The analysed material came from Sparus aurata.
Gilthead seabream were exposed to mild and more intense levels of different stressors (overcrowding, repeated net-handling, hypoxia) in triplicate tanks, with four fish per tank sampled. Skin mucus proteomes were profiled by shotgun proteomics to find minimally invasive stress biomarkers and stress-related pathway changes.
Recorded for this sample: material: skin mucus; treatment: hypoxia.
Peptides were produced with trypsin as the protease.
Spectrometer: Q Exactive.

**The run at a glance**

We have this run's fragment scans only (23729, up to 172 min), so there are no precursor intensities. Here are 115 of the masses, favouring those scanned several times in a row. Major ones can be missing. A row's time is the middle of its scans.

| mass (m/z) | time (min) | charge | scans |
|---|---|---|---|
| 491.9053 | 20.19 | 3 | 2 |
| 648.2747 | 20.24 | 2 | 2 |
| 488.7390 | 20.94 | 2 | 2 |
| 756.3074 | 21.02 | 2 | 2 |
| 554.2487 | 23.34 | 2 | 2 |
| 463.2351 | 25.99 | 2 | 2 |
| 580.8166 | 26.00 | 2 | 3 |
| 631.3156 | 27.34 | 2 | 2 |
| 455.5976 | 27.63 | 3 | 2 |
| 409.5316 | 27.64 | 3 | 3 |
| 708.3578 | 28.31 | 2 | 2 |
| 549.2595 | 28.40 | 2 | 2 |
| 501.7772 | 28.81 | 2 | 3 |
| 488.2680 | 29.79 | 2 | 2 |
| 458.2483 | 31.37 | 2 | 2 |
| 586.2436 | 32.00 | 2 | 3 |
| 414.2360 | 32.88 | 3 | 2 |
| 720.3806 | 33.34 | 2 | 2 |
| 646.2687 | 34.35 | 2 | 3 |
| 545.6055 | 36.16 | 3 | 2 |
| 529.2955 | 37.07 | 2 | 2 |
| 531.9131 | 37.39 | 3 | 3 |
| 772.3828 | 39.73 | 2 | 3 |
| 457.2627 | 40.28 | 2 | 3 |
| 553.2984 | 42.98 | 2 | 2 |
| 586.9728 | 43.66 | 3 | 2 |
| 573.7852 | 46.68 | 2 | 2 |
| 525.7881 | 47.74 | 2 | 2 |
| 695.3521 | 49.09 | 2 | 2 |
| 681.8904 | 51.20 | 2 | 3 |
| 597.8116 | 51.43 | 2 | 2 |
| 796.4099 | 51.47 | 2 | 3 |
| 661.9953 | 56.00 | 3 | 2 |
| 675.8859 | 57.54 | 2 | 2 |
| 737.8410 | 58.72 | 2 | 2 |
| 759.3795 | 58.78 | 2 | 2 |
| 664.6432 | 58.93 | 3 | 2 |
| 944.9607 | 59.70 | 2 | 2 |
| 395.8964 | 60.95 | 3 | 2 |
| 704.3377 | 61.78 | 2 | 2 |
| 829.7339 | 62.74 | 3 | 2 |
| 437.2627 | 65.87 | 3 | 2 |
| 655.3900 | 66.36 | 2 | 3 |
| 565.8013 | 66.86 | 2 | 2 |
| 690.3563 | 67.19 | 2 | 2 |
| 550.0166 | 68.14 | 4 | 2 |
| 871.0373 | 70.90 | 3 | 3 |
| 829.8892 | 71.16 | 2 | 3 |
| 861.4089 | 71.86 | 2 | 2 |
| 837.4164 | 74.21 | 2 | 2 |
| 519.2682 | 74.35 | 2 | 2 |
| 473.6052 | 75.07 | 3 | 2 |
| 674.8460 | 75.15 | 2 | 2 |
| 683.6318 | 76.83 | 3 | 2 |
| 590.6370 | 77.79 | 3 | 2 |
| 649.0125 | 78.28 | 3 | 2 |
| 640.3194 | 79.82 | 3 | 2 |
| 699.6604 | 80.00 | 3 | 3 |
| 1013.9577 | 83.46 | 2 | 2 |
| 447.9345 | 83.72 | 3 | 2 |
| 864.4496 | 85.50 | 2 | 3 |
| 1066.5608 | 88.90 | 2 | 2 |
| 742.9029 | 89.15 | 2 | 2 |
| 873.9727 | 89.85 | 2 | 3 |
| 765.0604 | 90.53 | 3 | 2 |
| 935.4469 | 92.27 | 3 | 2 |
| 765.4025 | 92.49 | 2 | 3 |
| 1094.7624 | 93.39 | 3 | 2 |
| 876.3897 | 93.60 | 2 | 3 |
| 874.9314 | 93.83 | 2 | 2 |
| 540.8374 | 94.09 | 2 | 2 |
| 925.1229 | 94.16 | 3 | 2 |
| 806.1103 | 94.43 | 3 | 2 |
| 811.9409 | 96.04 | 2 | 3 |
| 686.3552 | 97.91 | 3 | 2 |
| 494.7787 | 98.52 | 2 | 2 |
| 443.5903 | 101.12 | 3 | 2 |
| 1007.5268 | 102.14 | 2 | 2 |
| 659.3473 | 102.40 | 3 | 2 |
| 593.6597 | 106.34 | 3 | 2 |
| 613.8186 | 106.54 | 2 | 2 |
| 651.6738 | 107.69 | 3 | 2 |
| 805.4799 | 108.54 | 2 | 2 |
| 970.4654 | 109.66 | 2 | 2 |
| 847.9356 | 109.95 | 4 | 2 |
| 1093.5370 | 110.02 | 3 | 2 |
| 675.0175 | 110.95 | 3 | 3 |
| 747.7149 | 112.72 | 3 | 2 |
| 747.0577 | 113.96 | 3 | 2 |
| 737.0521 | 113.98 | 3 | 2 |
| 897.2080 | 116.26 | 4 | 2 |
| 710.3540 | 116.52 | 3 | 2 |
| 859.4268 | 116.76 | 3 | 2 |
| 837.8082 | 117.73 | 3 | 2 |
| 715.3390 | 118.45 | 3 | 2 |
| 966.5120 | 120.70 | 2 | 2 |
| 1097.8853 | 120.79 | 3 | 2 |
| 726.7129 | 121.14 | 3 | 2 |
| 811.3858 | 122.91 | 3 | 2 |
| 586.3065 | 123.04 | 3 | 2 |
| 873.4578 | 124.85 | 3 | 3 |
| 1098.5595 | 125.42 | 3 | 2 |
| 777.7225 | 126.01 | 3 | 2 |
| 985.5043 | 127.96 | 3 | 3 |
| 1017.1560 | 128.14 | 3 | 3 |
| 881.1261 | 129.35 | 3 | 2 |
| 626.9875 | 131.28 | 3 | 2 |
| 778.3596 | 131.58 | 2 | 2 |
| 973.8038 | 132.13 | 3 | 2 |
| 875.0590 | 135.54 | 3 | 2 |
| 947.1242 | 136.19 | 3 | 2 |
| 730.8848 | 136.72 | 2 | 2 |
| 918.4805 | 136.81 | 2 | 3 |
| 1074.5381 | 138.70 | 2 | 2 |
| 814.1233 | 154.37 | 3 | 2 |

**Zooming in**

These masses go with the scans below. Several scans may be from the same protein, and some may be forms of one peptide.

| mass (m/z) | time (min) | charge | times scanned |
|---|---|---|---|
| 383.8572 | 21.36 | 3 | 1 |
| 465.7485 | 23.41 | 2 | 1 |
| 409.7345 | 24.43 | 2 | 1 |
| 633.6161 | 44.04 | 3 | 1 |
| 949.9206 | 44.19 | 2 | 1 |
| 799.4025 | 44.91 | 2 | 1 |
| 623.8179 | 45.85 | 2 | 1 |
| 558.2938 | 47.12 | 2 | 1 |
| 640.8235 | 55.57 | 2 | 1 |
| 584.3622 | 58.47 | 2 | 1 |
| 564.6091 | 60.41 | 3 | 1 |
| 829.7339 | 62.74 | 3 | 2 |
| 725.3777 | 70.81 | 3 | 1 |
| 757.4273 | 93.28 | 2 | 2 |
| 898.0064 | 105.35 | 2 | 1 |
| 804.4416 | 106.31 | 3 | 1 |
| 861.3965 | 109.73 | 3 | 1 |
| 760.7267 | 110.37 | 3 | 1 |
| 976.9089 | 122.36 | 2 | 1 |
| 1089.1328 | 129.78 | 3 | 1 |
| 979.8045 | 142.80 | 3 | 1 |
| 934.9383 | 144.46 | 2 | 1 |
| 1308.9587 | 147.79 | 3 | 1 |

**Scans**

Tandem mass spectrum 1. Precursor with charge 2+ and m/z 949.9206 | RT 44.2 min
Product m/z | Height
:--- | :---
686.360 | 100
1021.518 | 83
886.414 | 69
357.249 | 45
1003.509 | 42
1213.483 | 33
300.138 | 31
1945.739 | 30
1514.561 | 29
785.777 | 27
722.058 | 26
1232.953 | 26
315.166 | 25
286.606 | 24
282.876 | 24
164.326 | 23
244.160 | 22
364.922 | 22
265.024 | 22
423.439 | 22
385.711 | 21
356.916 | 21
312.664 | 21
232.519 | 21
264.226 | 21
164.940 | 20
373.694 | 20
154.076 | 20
Best hit: MSVQDSDDPHTPAWNAK
Match probability: 0.60
Could also be: none
Source protein: Cadherin-1 (CDH1, A0A0E3DBY0), if the peptide is right
Marked peaks: {"300.138": "b3-H2O", "315.166": "y3-NH3", "686.360": "y6", "1003.509": "y9-H2O", "1021.518": "y9", "1213.483": "b11"}

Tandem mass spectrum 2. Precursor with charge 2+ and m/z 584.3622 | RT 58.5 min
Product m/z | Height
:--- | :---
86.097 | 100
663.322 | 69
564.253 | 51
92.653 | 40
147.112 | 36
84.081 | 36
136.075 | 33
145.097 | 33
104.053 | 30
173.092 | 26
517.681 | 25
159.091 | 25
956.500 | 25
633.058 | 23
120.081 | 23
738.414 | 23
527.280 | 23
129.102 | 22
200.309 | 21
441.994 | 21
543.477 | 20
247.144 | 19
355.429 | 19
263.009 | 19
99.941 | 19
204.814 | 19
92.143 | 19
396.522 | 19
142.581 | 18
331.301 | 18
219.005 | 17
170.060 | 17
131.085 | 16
Best hit: unidentified

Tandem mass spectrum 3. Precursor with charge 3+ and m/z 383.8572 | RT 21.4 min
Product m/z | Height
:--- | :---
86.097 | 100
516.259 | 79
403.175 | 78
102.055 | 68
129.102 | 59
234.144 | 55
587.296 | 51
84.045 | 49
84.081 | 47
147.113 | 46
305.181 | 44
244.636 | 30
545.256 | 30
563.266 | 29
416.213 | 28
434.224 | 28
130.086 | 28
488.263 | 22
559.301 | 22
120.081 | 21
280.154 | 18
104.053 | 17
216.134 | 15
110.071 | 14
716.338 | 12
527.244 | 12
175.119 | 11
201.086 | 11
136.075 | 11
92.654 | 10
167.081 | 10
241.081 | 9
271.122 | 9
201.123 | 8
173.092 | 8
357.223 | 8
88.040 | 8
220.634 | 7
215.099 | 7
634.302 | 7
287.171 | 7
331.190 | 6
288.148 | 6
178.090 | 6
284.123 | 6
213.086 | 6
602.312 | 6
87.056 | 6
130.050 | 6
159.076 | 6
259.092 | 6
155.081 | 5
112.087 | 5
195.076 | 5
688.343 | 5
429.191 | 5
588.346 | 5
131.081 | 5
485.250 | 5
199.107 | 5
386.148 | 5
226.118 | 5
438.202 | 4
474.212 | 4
Best hit: MRDLAEEASK
Match probability: 0.99
Could also be: none
Source protein: Plectin b (LOC115567390, A0A671WSJ2)
Marked peaks: {"84.045": "imm(E-H2O)", "84.081": "imm(K-NH3)", "86.097": "imm(L/I)", "88.040": "imm(D)", "102.055": "imm(E)", "104.053": "imm(M)", "112.087": "imm(R-NH3)", "129.102": "y1-H2O", "130.086": "y1-NH3", "131.081": "int. AS-CO", "147.113": "y1", "159.076": "int. AS", "173.092": "int. AE-CO", "201.086": "int. AE", "216.134": "y2-H2O", "234.144": "y2", "241.081": "int. EE-H2O", "259.092": "int. EE", "271.122": "b2-NH3", "287.171": "y3-H2O", "288.148": "b2", "305.181": "y3", "386.148": "b3-NH3", "403.175": "b3", "416.213": "y4-H2O", "434.224": "y4", "488.263": "a4", "516.259": "b4", "545.256": "y5-H2O", "559.301": "a5", "563.266": "y5", "587.296": "b5", "634.302": "y6", "688.343": "a6", "716.338": "b6"}

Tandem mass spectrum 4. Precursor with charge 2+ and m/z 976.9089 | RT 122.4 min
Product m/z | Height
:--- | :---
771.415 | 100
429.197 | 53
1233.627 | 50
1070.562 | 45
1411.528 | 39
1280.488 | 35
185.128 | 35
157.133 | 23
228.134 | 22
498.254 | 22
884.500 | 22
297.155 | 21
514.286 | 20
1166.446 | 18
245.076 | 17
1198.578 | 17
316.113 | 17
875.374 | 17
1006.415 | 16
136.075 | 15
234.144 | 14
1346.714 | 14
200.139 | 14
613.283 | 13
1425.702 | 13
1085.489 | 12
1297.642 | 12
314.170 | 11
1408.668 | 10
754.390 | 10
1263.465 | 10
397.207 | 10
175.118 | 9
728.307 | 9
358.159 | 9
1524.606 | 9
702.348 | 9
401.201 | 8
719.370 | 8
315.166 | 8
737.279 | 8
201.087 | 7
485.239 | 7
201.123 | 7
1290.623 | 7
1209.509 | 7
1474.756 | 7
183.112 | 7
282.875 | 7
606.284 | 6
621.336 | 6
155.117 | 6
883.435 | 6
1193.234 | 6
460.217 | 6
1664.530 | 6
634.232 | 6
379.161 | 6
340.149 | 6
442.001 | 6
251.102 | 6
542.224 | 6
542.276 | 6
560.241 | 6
Best hit: LAEDIMNC[Carbamidomethyl]MFDDTYSK
Match probability: 0.99
Could also be: none
Source protein: Protein flightless-1 homolog (FLII, A0A671WMV8)
Marked peaks: {"136.075": "imm(Y)", "157.133": "a2", "185.128": "b2", "234.144": "y2", "314.170": "b3", "316.113": "int. AED", "340.149": "int. EDI-H2O", "358.159": "int. EDI", "397.207": "y3", "401.201": "a4", "429.197": "b4", "498.254": "y4", "514.286": "a5", "542.276": "b5", "613.283": "y5", "728.307": "y6", "875.374": "y7", "1006.415": "y8", "1166.446": "y9", "1263.465": "y10-NH3", "1280.488": "y10", "1411.528": "y11", "1524.606": "y12"}
Looks chimeric with: NLSYQLYGEIPPSALMR, 2+, precursor 976.50. Ions: y1 175.118, b2 228.134, b3 315.166, b5 606.284, b6 719.370, y7 771.415, y8 884.500, y10 1070.562, y11 1233.627, y12 1346.714

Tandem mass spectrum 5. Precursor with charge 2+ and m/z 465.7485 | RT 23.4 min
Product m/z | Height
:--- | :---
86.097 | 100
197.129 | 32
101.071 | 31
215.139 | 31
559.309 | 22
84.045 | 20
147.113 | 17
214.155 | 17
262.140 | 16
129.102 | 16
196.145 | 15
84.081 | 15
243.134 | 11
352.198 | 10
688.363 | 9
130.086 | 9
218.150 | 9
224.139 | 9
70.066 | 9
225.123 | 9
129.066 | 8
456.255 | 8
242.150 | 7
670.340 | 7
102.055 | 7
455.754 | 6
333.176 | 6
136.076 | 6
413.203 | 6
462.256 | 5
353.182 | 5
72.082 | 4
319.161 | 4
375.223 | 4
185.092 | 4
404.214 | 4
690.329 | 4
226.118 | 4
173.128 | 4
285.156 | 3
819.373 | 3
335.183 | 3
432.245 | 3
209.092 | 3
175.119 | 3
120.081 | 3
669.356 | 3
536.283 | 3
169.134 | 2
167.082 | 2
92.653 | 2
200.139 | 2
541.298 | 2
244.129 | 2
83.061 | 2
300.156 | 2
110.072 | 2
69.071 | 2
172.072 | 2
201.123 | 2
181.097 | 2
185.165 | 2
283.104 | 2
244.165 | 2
Best hit: LEGNLADAK
Match probability: 0.99
Could also be: none
Source protein: Lamin A (LMNA, A0A671W445)
Marked peaks: {"84.045": "imm(E-H2O)", "84.081": "imm(K-NH3)", "86.097": "imm(L/I)", "102.055": "imm(E)", "129.102": "y1-H2O", "130.086": "y1-NH3", "147.113": "y1", "200.139": "y2-H2O", "201.123": "y2-NH3", "215.139": "a2", "218.150": "y2", "225.123": "b2-H2O", "243.134": "b2", "285.156": "int. GNL", "300.156": "b3", "333.176": "y3", "404.214": "y4", "688.363": "y7"}

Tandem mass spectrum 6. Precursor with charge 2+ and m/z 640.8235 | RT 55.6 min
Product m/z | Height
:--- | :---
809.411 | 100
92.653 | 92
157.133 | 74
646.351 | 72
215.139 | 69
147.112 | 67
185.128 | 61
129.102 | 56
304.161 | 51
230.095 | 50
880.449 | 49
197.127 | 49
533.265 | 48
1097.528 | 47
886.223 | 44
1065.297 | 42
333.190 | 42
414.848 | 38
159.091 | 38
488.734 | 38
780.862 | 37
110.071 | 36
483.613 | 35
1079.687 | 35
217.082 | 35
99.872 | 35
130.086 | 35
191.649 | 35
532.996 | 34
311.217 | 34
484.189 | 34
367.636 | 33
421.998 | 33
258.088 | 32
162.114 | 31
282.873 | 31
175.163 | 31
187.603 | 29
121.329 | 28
Best hit: ALSEAYLAETGR
Match probability: 0.90
Could also be: none
Source protein: Annexin (anxa3b, A0A671W8I4)
Marked peaks: {"157.133": "a2", "185.128": "b2", "333.190": "y3", "533.265": "y5", "646.351": "y6", "809.411": "y7", "880.449": "y8"}

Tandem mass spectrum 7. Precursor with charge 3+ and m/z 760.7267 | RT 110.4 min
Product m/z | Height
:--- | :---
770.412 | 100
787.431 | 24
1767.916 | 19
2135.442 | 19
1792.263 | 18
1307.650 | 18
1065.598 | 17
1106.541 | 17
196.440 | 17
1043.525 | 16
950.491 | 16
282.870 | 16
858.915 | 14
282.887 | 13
Best hit: RSLSELTYSSLC[Carbamidomethyl]LPENIAAR
Match probability: 0.60
Could also be: none
Source protein: Uncharacterized protein (LOC115573999, A0A671WVG5), if the peptide is right
Marked peaks: {"770.412": "y7", "787.431": "b7", "950.491": "b8", "1043.525": "y9", "1106.541": "b10-H2O"}

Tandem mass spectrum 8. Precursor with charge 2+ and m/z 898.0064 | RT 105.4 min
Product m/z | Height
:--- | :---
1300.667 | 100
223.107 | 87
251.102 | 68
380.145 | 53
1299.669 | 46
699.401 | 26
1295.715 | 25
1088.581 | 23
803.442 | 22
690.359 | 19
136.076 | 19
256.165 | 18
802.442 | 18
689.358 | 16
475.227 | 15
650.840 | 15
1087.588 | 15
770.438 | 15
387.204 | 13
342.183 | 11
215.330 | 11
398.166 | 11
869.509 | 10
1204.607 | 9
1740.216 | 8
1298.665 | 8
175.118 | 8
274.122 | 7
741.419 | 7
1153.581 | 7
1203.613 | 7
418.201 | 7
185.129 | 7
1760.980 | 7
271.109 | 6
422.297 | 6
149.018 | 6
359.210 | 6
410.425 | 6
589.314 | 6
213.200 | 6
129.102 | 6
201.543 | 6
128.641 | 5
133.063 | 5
Best hit: LAAMLPETVVAPSAPSLK
Match probability: 0.90
Could also be: none
Source protein: Cleavage stimulation factor subunit 3 (CSTF3, A0A671VH62)
Marked peaks: {"129.102": "y1-H2O", "185.129": "b2", "256.165": "b3", "359.210": "a4", "387.204": "b4", "699.401": "y7", "770.438": "y8", "869.509": "y9", "1295.715": "y13"}

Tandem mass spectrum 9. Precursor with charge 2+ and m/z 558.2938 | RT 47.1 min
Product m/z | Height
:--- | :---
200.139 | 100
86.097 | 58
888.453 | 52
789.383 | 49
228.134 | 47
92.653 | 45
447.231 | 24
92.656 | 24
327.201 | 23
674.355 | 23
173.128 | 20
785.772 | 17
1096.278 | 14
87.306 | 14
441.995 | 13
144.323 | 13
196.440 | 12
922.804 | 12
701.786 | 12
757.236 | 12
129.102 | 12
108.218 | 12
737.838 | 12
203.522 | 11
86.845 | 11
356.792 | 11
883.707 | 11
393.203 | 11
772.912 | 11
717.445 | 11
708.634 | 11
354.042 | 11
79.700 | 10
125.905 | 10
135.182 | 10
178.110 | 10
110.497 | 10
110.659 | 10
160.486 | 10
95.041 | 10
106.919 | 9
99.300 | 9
Best hit: NLVDNISGQR
Match probability: 0.90
Could also be: none
Source protein: Plectin b (LOC115567390, A0A671WSJ2)
Marked peaks: {"86.097": "imm(L/I)", "200.139": "a2", "228.134": "b2", "327.201": "b3", "447.231": "y4", "674.355": "y6", "789.383": "y7", "888.453": "y8"}

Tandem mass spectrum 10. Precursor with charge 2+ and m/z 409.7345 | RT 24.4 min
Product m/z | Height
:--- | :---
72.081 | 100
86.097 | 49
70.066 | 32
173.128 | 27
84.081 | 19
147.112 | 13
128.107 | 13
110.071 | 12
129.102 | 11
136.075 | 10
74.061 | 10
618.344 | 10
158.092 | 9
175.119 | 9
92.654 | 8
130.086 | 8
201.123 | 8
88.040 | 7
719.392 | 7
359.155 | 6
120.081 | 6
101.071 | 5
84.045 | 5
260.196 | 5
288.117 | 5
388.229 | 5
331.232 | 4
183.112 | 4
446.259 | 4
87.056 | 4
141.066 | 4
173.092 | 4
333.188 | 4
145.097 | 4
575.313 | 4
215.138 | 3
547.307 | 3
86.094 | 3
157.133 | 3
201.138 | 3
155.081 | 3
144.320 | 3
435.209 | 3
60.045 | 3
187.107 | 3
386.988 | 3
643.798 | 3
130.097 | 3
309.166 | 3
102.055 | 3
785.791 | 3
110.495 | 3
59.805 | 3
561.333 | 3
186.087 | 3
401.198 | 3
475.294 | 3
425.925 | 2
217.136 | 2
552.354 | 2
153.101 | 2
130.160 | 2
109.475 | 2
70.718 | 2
Best hit: VTATDALK
Match probability: 0.99
Could also be: none
Source protein: calcium/calmodulin-dependent protein kinase (camk2d1, A0A671Y6M3)
Marked peaks: {"72.081": "imm(V)", "74.061": "imm(T)", "84.081": "imm(K-NH3)", "86.097": "imm(L/I)", "88.040": "imm(D)", "129.102": "y1-H2O", "130.086": "y1-NH3", "145.097": "int. TA-CO", "147.112": "y1", "155.081": "int. TA-H2O", "173.092": "int. TA", "173.128": "a2", "183.112": "b2-H2O", "201.123": "b2", "260.196": "y2", "288.117": "int. ATD", "331.232": "y3", "359.155": "int. ATDA", "446.259": "y4", "547.307": "y5", "618.344": "y6", "719.392": "y7"}

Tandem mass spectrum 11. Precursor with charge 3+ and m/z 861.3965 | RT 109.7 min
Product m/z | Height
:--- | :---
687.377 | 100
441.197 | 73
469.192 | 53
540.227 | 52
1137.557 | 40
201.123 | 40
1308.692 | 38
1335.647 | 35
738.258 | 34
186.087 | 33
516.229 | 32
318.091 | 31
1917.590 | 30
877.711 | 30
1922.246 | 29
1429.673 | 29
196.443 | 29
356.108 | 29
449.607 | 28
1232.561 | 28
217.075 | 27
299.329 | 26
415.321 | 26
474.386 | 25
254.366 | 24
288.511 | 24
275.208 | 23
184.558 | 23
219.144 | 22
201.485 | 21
Best hit: [Gln->pyro-Glu]-QEDLAVDSDVVQYTAYDPDTARK
Match probability: 0.60
Could also be: none
Source protein: Cadherin-1 (CDH1, A0A0E3DBY0), if the peptide is right
Marked peaks: {"318.091": "int. DSD", "356.108": "b3", "441.197": "a4", "469.192": "b4", "540.227": "b5", "687.377": "y6", "1137.557": "y10"}

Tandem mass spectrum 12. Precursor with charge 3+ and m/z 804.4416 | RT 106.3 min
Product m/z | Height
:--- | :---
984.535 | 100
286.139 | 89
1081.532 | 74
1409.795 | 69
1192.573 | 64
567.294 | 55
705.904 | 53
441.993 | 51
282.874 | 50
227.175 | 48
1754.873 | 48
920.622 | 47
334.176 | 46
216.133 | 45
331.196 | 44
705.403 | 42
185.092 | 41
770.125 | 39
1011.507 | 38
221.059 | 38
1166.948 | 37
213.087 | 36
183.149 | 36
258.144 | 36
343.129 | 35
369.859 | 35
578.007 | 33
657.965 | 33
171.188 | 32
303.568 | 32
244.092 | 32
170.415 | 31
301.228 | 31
Best hit: DPETGLYILPLSKPQSPTVVEK
Match probability: 0.60
Could also be: none
Source protein: Plectin b (LOC115567390, A0A671WSJ2), if the peptide is right
Marked peaks: {"185.092": "a2", "213.087": "b2", "258.144": "y2-H2O", "286.139": "int. SPT", "334.176": "int. GLY", "705.403": "y13(2+)", "705.904": "y13(2+) M+1", "984.535": "y9", "1409.795": "y13"}

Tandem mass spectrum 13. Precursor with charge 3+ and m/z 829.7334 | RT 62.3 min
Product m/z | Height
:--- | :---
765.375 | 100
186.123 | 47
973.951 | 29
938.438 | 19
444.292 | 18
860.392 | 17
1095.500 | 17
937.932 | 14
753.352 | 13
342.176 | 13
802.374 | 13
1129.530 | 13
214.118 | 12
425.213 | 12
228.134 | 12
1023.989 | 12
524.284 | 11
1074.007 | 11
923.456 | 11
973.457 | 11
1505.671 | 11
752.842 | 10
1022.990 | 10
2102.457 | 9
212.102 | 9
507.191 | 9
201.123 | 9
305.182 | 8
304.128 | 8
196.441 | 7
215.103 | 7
Best hit: NVQTVAGVDVGTNHGDYSNDVVAR
Match probability: 0.90
Could also be: none
Source protein: Lysozyme g (lys, B2RFG5)
Marked peaks: {"186.123": "a2", "214.118": "b2", "228.134": "int. VAG", "342.176": "b3", "425.213": "b4-H2O", "444.292": "y4", "524.284": "b5-H2O", "752.842": "y14(2+)", "802.374": "y15(2+)", "923.456": "y8", "937.932": "y18(2+)", "938.438": "y18(2+) M+1", "973.457": "y19(2+)", "1022.990": "y20(2+)", "1095.500": "y10"}

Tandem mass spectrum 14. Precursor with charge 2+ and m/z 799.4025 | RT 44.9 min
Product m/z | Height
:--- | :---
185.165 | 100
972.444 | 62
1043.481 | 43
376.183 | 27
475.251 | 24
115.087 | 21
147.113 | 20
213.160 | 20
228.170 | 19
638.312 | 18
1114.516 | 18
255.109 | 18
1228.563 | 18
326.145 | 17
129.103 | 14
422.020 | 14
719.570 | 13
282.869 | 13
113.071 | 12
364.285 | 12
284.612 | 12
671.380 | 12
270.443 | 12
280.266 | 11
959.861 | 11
Best hit: VLRN[Deamidated]AAGNYYVNDK
Match probability: 0.85
Could also be: none
Source protein: L-glutamate gamma-semialdehyde dehydrogenase (ALDH4A1, A0A671VPN3)
Marked peaks: {"129.103": "y1-H2O", "147.113": "y1", "185.165": "a2", "213.160": "b2", "376.183": "y3", "475.251": "y4", "638.312": "y5", "972.444": "y8", "1043.481": "y9", "1114.516": "y10"}

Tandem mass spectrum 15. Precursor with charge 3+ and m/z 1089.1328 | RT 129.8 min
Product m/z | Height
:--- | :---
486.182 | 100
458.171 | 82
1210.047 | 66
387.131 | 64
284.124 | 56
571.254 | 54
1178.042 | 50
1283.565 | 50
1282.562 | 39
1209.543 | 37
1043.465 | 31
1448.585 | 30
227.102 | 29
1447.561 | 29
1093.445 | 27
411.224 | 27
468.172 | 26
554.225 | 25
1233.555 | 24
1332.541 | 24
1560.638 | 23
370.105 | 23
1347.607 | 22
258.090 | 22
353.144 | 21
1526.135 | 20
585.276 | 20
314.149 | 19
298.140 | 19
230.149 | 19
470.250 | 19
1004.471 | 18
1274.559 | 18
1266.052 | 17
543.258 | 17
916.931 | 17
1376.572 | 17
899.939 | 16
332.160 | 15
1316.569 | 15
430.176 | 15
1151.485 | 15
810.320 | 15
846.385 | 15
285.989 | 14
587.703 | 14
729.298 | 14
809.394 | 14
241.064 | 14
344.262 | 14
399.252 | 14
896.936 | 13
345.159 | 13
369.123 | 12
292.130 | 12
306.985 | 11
Best hit: SEPDASDPFSFEGPEIIDC[Carbamidomethyl]EGC[Carbamidomethyl]QIDWHK
Match probability: 0.90
Could also be: none
Source protein: Nucleosome assembly protein 1-like 4a (nap1l4a, A0A671XFZ9)
Marked peaks: {"470.250": "y3", "585.276": "y4", "809.394": "y6-NH3", "1043.465": "y8", "1151.485": "y19-H2O(2+)", "1282.562": "y21(2+)", "1332.541": "y10", "1447.561": "y11", "1560.638": "y12"}

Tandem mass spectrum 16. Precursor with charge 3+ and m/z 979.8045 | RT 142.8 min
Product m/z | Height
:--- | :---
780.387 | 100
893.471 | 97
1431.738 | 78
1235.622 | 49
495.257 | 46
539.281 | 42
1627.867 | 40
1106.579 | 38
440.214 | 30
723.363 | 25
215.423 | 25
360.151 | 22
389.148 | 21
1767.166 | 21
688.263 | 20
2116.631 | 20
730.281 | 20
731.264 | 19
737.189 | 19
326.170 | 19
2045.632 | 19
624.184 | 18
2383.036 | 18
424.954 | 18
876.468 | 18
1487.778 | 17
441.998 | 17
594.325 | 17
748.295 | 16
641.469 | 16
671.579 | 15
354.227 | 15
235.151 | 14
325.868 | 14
Best hit: GSNTC[Carbamidomethyl]EVSFDNVPVPVENVIGEVGSGFK
Match probability: 0.90
Could also be: none
Source protein: Complex I assembly factor ACAD9, mitochondrial (ACAD9, A0A671WD65)
Marked peaks: {"326.170": "int. PVE", "360.151": "b4", "389.148": "int. C[Carbamidomethyl]EV", "440.214": "int. PVEN", "495.257": "y5", "539.281": "int. PVENV", "594.325": "y6", "723.363": "y7", "730.281": "b7-H2O", "731.264": "b7-NH3", "748.295": "b7", "780.387": "y8", "893.471": "y9", "1106.579": "y11", "1235.622": "y12", "1431.738": "y14", "1627.867": "y16"}

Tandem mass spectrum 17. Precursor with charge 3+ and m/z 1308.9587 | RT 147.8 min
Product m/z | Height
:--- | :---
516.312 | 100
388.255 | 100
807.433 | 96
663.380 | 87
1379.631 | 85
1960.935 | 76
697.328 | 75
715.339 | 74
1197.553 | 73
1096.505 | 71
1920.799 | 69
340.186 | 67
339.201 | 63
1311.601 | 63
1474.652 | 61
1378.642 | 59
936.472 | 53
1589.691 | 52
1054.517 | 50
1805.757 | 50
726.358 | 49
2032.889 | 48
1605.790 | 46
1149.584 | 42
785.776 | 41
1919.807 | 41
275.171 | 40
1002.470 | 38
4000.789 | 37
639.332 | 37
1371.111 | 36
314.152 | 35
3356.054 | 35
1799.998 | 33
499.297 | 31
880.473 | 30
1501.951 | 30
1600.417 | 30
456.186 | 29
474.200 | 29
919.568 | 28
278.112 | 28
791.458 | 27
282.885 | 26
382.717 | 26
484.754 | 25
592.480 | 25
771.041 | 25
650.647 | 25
Best hit: GELQTWPELLPQLC[Carbamidomethyl]NLLNSEDYNTC[Carbamidomethyl]EGSFGALQK
Match probability: 0.99
Could also be: none
Source protein: Transportin 2 (LOC115575248, A0A671WT06)
Marked peaks: {"275.171": "y2", "278.112": "int. YN", "339.201": "int. LPQ", "340.186": "int. PEL", "388.255": "y3", "516.312": "y5", "663.380": "y6", "697.328": "b6-H2O", "715.339": "b6", "726.358": "int. PQLC[Carbamidomethyl]NL", "807.433": "y8", "936.472": "y9", "1054.517": "b9", "1096.505": "y10", "1149.584": "b10-H2O", "1197.553": "y11", "1311.601": "y12", "1371.111": "y24-NH3(2+)", "1379.631": "y24(2+)", "1474.652": "y13", "1589.691": "y14", "1805.757": "y16", "1919.807": "y17", "1920.799": "y17 M+1", "2032.889": "y18"}

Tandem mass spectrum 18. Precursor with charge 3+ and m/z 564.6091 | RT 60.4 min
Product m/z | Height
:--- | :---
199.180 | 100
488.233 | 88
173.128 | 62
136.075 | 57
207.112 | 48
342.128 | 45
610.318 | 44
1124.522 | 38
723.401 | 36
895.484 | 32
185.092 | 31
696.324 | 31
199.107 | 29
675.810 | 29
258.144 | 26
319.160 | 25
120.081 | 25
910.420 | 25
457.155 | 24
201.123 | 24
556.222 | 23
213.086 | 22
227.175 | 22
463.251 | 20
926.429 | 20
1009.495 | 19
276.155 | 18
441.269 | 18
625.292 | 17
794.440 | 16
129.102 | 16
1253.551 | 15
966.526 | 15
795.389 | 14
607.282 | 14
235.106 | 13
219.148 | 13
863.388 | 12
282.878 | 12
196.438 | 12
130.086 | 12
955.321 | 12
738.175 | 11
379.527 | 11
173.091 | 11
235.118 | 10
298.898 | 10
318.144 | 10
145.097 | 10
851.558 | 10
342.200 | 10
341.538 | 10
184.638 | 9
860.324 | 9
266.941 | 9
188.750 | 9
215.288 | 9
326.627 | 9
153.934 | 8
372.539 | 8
Best hit: LLDPEDVDVAHPDEK
Match probability: 0.99
Could also be: none
Source protein: Plectin b (LOC115567390, A0A671WSJ2)
Marked peaks: {"129.102": "y1-H2O", "130.086": "y1-NH3", "199.180": "a2", "227.175": "b2", "258.144": "y2-H2O", "276.155": "y2", "342.128": "int. DPE", "342.200": "b3", "457.155": "int. DPED", "488.233": "y4", "556.222": "int. PEDVD", "607.282": "y5-H2O", "625.292": "y5", "675.810": "y12(2+)", "696.324": "y6", "795.389": "y7", "910.420": "y8", "1009.495": "y9", "1124.522": "y10", "1253.551": "y11"}

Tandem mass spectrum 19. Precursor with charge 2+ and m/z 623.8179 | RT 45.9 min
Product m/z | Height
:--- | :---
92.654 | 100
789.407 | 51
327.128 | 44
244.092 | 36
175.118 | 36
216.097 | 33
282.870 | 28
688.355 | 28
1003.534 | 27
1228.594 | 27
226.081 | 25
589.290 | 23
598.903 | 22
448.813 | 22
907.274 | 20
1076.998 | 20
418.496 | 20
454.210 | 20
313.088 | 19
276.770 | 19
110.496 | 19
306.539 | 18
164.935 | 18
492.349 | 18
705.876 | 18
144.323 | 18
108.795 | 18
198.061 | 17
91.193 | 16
Best hit: NETLTVDEAVR
Match probability: 0.99
Could also be: none
Source protein: Plectin b (LOC115567390, A0A671WSJ2)
Marked peaks: {"175.118": "y1", "216.097": "a2", "226.081": "b2-H2O", "244.092": "b2", "327.128": "b3-H2O", "589.290": "y5", "688.355": "y6", "789.407": "y7", "1003.534": "y9"}

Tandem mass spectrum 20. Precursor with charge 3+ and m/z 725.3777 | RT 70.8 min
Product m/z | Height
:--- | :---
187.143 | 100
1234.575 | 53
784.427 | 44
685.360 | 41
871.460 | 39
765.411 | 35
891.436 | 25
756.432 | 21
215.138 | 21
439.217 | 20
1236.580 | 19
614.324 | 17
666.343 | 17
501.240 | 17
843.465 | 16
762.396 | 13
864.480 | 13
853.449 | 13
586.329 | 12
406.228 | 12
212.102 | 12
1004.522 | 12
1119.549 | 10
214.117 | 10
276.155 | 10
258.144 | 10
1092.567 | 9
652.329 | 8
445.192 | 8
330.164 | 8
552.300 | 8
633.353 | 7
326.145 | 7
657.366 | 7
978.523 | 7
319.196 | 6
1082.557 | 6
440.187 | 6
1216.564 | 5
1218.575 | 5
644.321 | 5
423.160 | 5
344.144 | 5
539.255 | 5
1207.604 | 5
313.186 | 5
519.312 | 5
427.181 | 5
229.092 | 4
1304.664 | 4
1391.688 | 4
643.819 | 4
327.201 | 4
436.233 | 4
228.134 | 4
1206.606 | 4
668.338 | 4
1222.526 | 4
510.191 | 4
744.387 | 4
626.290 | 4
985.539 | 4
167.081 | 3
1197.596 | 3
Best hit: DRTQIAVSPNNNVVNIYEK
Match probability: 0.99
Could also be: none
Source protein: Actin-related protein 2/3 complex subunit (zgc:86896, A0A671UDP1)
Marked peaks: {"212.102": "int. PN", "214.117": "int. NV", "228.134": "int. NI", "229.092": "int. NN", "258.144": "y2-H2O", "276.155": "y2", "313.186": "int. QIA", "326.145": "int. PNN", "327.201": "int. VNI", "436.233": "b8(2+)", "439.217": "y3", "440.187": "int. PNNN", "501.240": "b4", "539.255": "int. PNNNV", "552.300": "y4", "586.329": "a5", "614.324": "b5", "643.819": "y11-NH3(2+)", "644.321": "y11-NH3(2+) M+1", "652.329": "y11(2+)", "657.366": "a6", "666.343": "y5", "668.338": "b6-NH3", "685.360": "b6", "756.432": "a7", "765.411": "y6", "784.427": "b7", "843.465": "a8", "853.449": "b8-H2O", "864.480": "y7", "871.460": "b8", "978.523": "y8", "1082.557": "b10", "1092.567": "y9", "1206.606": "y10", "1207.604": "y10 M+1", "1391.688": "b13-H2O"}
Looks chimeric with: TIDDLEENLSTAK, 2+, precursor 724.86. Ions: b2 215.138, y3 319.196, b3 330.164, y4 406.228, b4 445.192, y5 519.312, y6 633.353, y7 762.396, y8 891.436, y9 1004.522, y10 1119.549, y11 1234.575

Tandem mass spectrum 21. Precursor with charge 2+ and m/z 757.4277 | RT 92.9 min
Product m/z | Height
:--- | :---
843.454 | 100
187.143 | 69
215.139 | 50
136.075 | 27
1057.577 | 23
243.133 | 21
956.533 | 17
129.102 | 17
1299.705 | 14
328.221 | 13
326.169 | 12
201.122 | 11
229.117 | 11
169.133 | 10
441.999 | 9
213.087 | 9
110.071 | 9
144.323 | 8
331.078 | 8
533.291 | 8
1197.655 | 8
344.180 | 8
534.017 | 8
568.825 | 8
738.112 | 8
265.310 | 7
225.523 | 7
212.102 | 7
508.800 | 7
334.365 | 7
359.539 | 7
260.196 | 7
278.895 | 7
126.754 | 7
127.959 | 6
Best hit: TILETLPNVGETVK
Match probability: 0.90
Could also be: none
Source protein: Uncharacterized protein (LOC115573999, A0A671WVG5)
Marked peaks: {"129.102": "y1-H2O", "187.143": "a2", "201.122": "int. TV", "212.102": "int. PN", "215.139": "b2", "243.133": "int. LE", "326.169": "int. LET-H2O", "328.221": "b3", "344.180": "int. LET", "533.291": "y5", "843.454": "y8", "956.533": "y9", "1057.577": "y10", "1299.705": "y12"}

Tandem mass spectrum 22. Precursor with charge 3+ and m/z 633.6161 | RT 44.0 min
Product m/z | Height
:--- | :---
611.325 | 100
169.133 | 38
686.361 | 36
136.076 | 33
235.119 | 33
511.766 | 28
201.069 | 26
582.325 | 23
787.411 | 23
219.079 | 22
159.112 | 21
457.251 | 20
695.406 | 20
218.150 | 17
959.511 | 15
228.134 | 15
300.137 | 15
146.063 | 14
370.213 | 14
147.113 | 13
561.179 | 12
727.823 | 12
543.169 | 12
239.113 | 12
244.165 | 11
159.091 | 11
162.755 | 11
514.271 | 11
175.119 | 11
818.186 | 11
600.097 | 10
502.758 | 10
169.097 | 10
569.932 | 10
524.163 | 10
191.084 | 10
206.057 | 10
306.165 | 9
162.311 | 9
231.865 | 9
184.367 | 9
Best hit: MSVQDSDDPHTPAWNAK
Match probability: 0.90
Could also be: none
Source protein: Cadherin-1 (CDH1, A0A0E3DBY0)
Marked peaks: {"147.113": "y1", "159.091": "imm(W)", "191.084": "a2", "201.069": "b2-H2O", "218.150": "y2", "219.079": "b2", "300.137": "b3-H2O", "686.361": "y6", "787.411": "y7"}

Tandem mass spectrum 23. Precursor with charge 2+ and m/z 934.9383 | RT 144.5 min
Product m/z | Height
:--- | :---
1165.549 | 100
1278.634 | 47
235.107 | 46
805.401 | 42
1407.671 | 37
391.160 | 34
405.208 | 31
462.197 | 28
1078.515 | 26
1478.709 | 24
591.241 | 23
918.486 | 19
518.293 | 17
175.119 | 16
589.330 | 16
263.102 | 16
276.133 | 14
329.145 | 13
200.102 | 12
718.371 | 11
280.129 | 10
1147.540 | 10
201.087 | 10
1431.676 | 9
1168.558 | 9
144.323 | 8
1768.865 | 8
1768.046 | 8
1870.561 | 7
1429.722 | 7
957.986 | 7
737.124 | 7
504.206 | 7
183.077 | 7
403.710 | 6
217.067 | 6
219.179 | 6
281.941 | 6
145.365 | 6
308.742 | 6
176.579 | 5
Best hit: DFQAELSC[Carbamidomethyl]LSEAITER
Match probability: 0.99
Could also be: none
Source protein: Uncharacterized protein (LOC115573999, A0A671WVG5)
Marked peaks: {"175.119": "y1", "183.077": "int. AE-H2O", "200.102": "int. QA", "201.087": "int. AE", "235.107": "a2", "263.102": "b2", "276.133": "int. FQ", "329.145": "int. QAE", "391.160": "b3", "405.208": "y3", "462.197": "b4", "518.293": "y4", "589.330": "y5", "591.241": "b5", "718.371": "y6", "805.401": "y7", "918.486": "y8", "1078.515": "y9", "1147.540": "y10-H2O", "1165.549": "y10", "1278.634": "y11", "1407.671": "y12", "1478.709": "y13"}

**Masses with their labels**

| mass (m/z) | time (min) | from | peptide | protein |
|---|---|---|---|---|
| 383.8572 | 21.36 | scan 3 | MRDLAEEASK | Plectin b (A0A671WSJ2) |
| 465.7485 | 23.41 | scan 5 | LEGNLADAK | LMNA |
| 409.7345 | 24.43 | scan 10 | VTATDALK | camk2d1 |
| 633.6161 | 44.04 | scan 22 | MSVQDSDDPHTPAWNAK | CDH1 |
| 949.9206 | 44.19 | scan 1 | MSVQDSDDPHTPAWNAK (uncertain) | CDH1, if the peptide is right |
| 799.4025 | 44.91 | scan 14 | VLRN[Deamidated]AAGNYYVNDK | ALDH4A1 |
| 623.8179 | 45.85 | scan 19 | NETLTVDEAVR | Plectin b (A0A671WSJ2) |
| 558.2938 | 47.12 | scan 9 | NLVDNISGQR | Plectin b (A0A671WSJ2) |
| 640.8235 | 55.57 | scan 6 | ALSEAYLAETGR | anxa3b |
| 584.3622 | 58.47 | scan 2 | not assigned | - |
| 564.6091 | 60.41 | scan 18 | LLDPEDVDVAHPDEK | Plectin b (A0A671WSJ2) |
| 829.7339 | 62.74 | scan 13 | NVQTVAGVDVGTNHGDYSNDVVAR | lys |
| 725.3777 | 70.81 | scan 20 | DRTQIAVSPNNNVVNIYEK | Actin-related protein 2/3 complex subunit (A0A671UDP1) |
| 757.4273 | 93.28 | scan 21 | TILETLPNVGETVK | Uncharacterized protein (A0A671WVG5) |
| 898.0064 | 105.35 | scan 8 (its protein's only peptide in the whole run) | LAAMLPETVVAPSAPSLK | CSTF3 (rests on one peptide) |
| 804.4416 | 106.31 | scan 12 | DPETGLYILPLSKPQSPTVVEK (uncertain) | Plectin b (A0A671WSJ2), if the peptide is right |
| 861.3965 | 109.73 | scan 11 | [Gln->pyro-Glu]-QEDLAVDSDVVQYTAYDPDTARK (uncertain) | CDH1, if the peptide is right |
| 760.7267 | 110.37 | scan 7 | RSLSELTYSSLC[Carbamidomethyl]LPENIAAR (uncertain) | Uncharacterized protein (A0A671WVG5), if the peptide is right |
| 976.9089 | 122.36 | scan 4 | LAEDIMNC[Carbamidomethyl]MFDDTYSK | FLII |
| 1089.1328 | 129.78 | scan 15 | SEPDASDPFSFEGPEIIDC[Carbamidomethyl]EGC[Carbamidomethyl]QIDWHK | nap1l4a |
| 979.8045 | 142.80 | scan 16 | GSNTC[Carbamidomethyl]EVSFDNVPVPVENVIGEVGSGFK | ACAD9 |
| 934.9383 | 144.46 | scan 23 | DFQAELSC[Carbamidomethyl]LSEAITER | Uncharacterized protein (A0A671WVG5) |
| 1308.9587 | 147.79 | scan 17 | GELQTWPELLPQLC[Carbamidomethyl]NLLNSEDYNTC[Carbamidomethyl]EGSFGALQK | Transportin 2 (A0A671WT06) |

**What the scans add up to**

- Scans 3, 9, 18 and 19: 4 peptides of Plectin b (LOC115567390, A0A671WSJ2). These scans cover residues 288-302, 1850-1859, 3781-3791 and 4343-4352 of its 4581 residues. Scan 12 may belong here too.
- Scans 21 and 23: 2 peptides of Uncharacterized protein (LOC115573999, A0A671WVG5). These scans cover residues 608-621 and 658-673 of its 695 residues. Scan 7 may belong here too.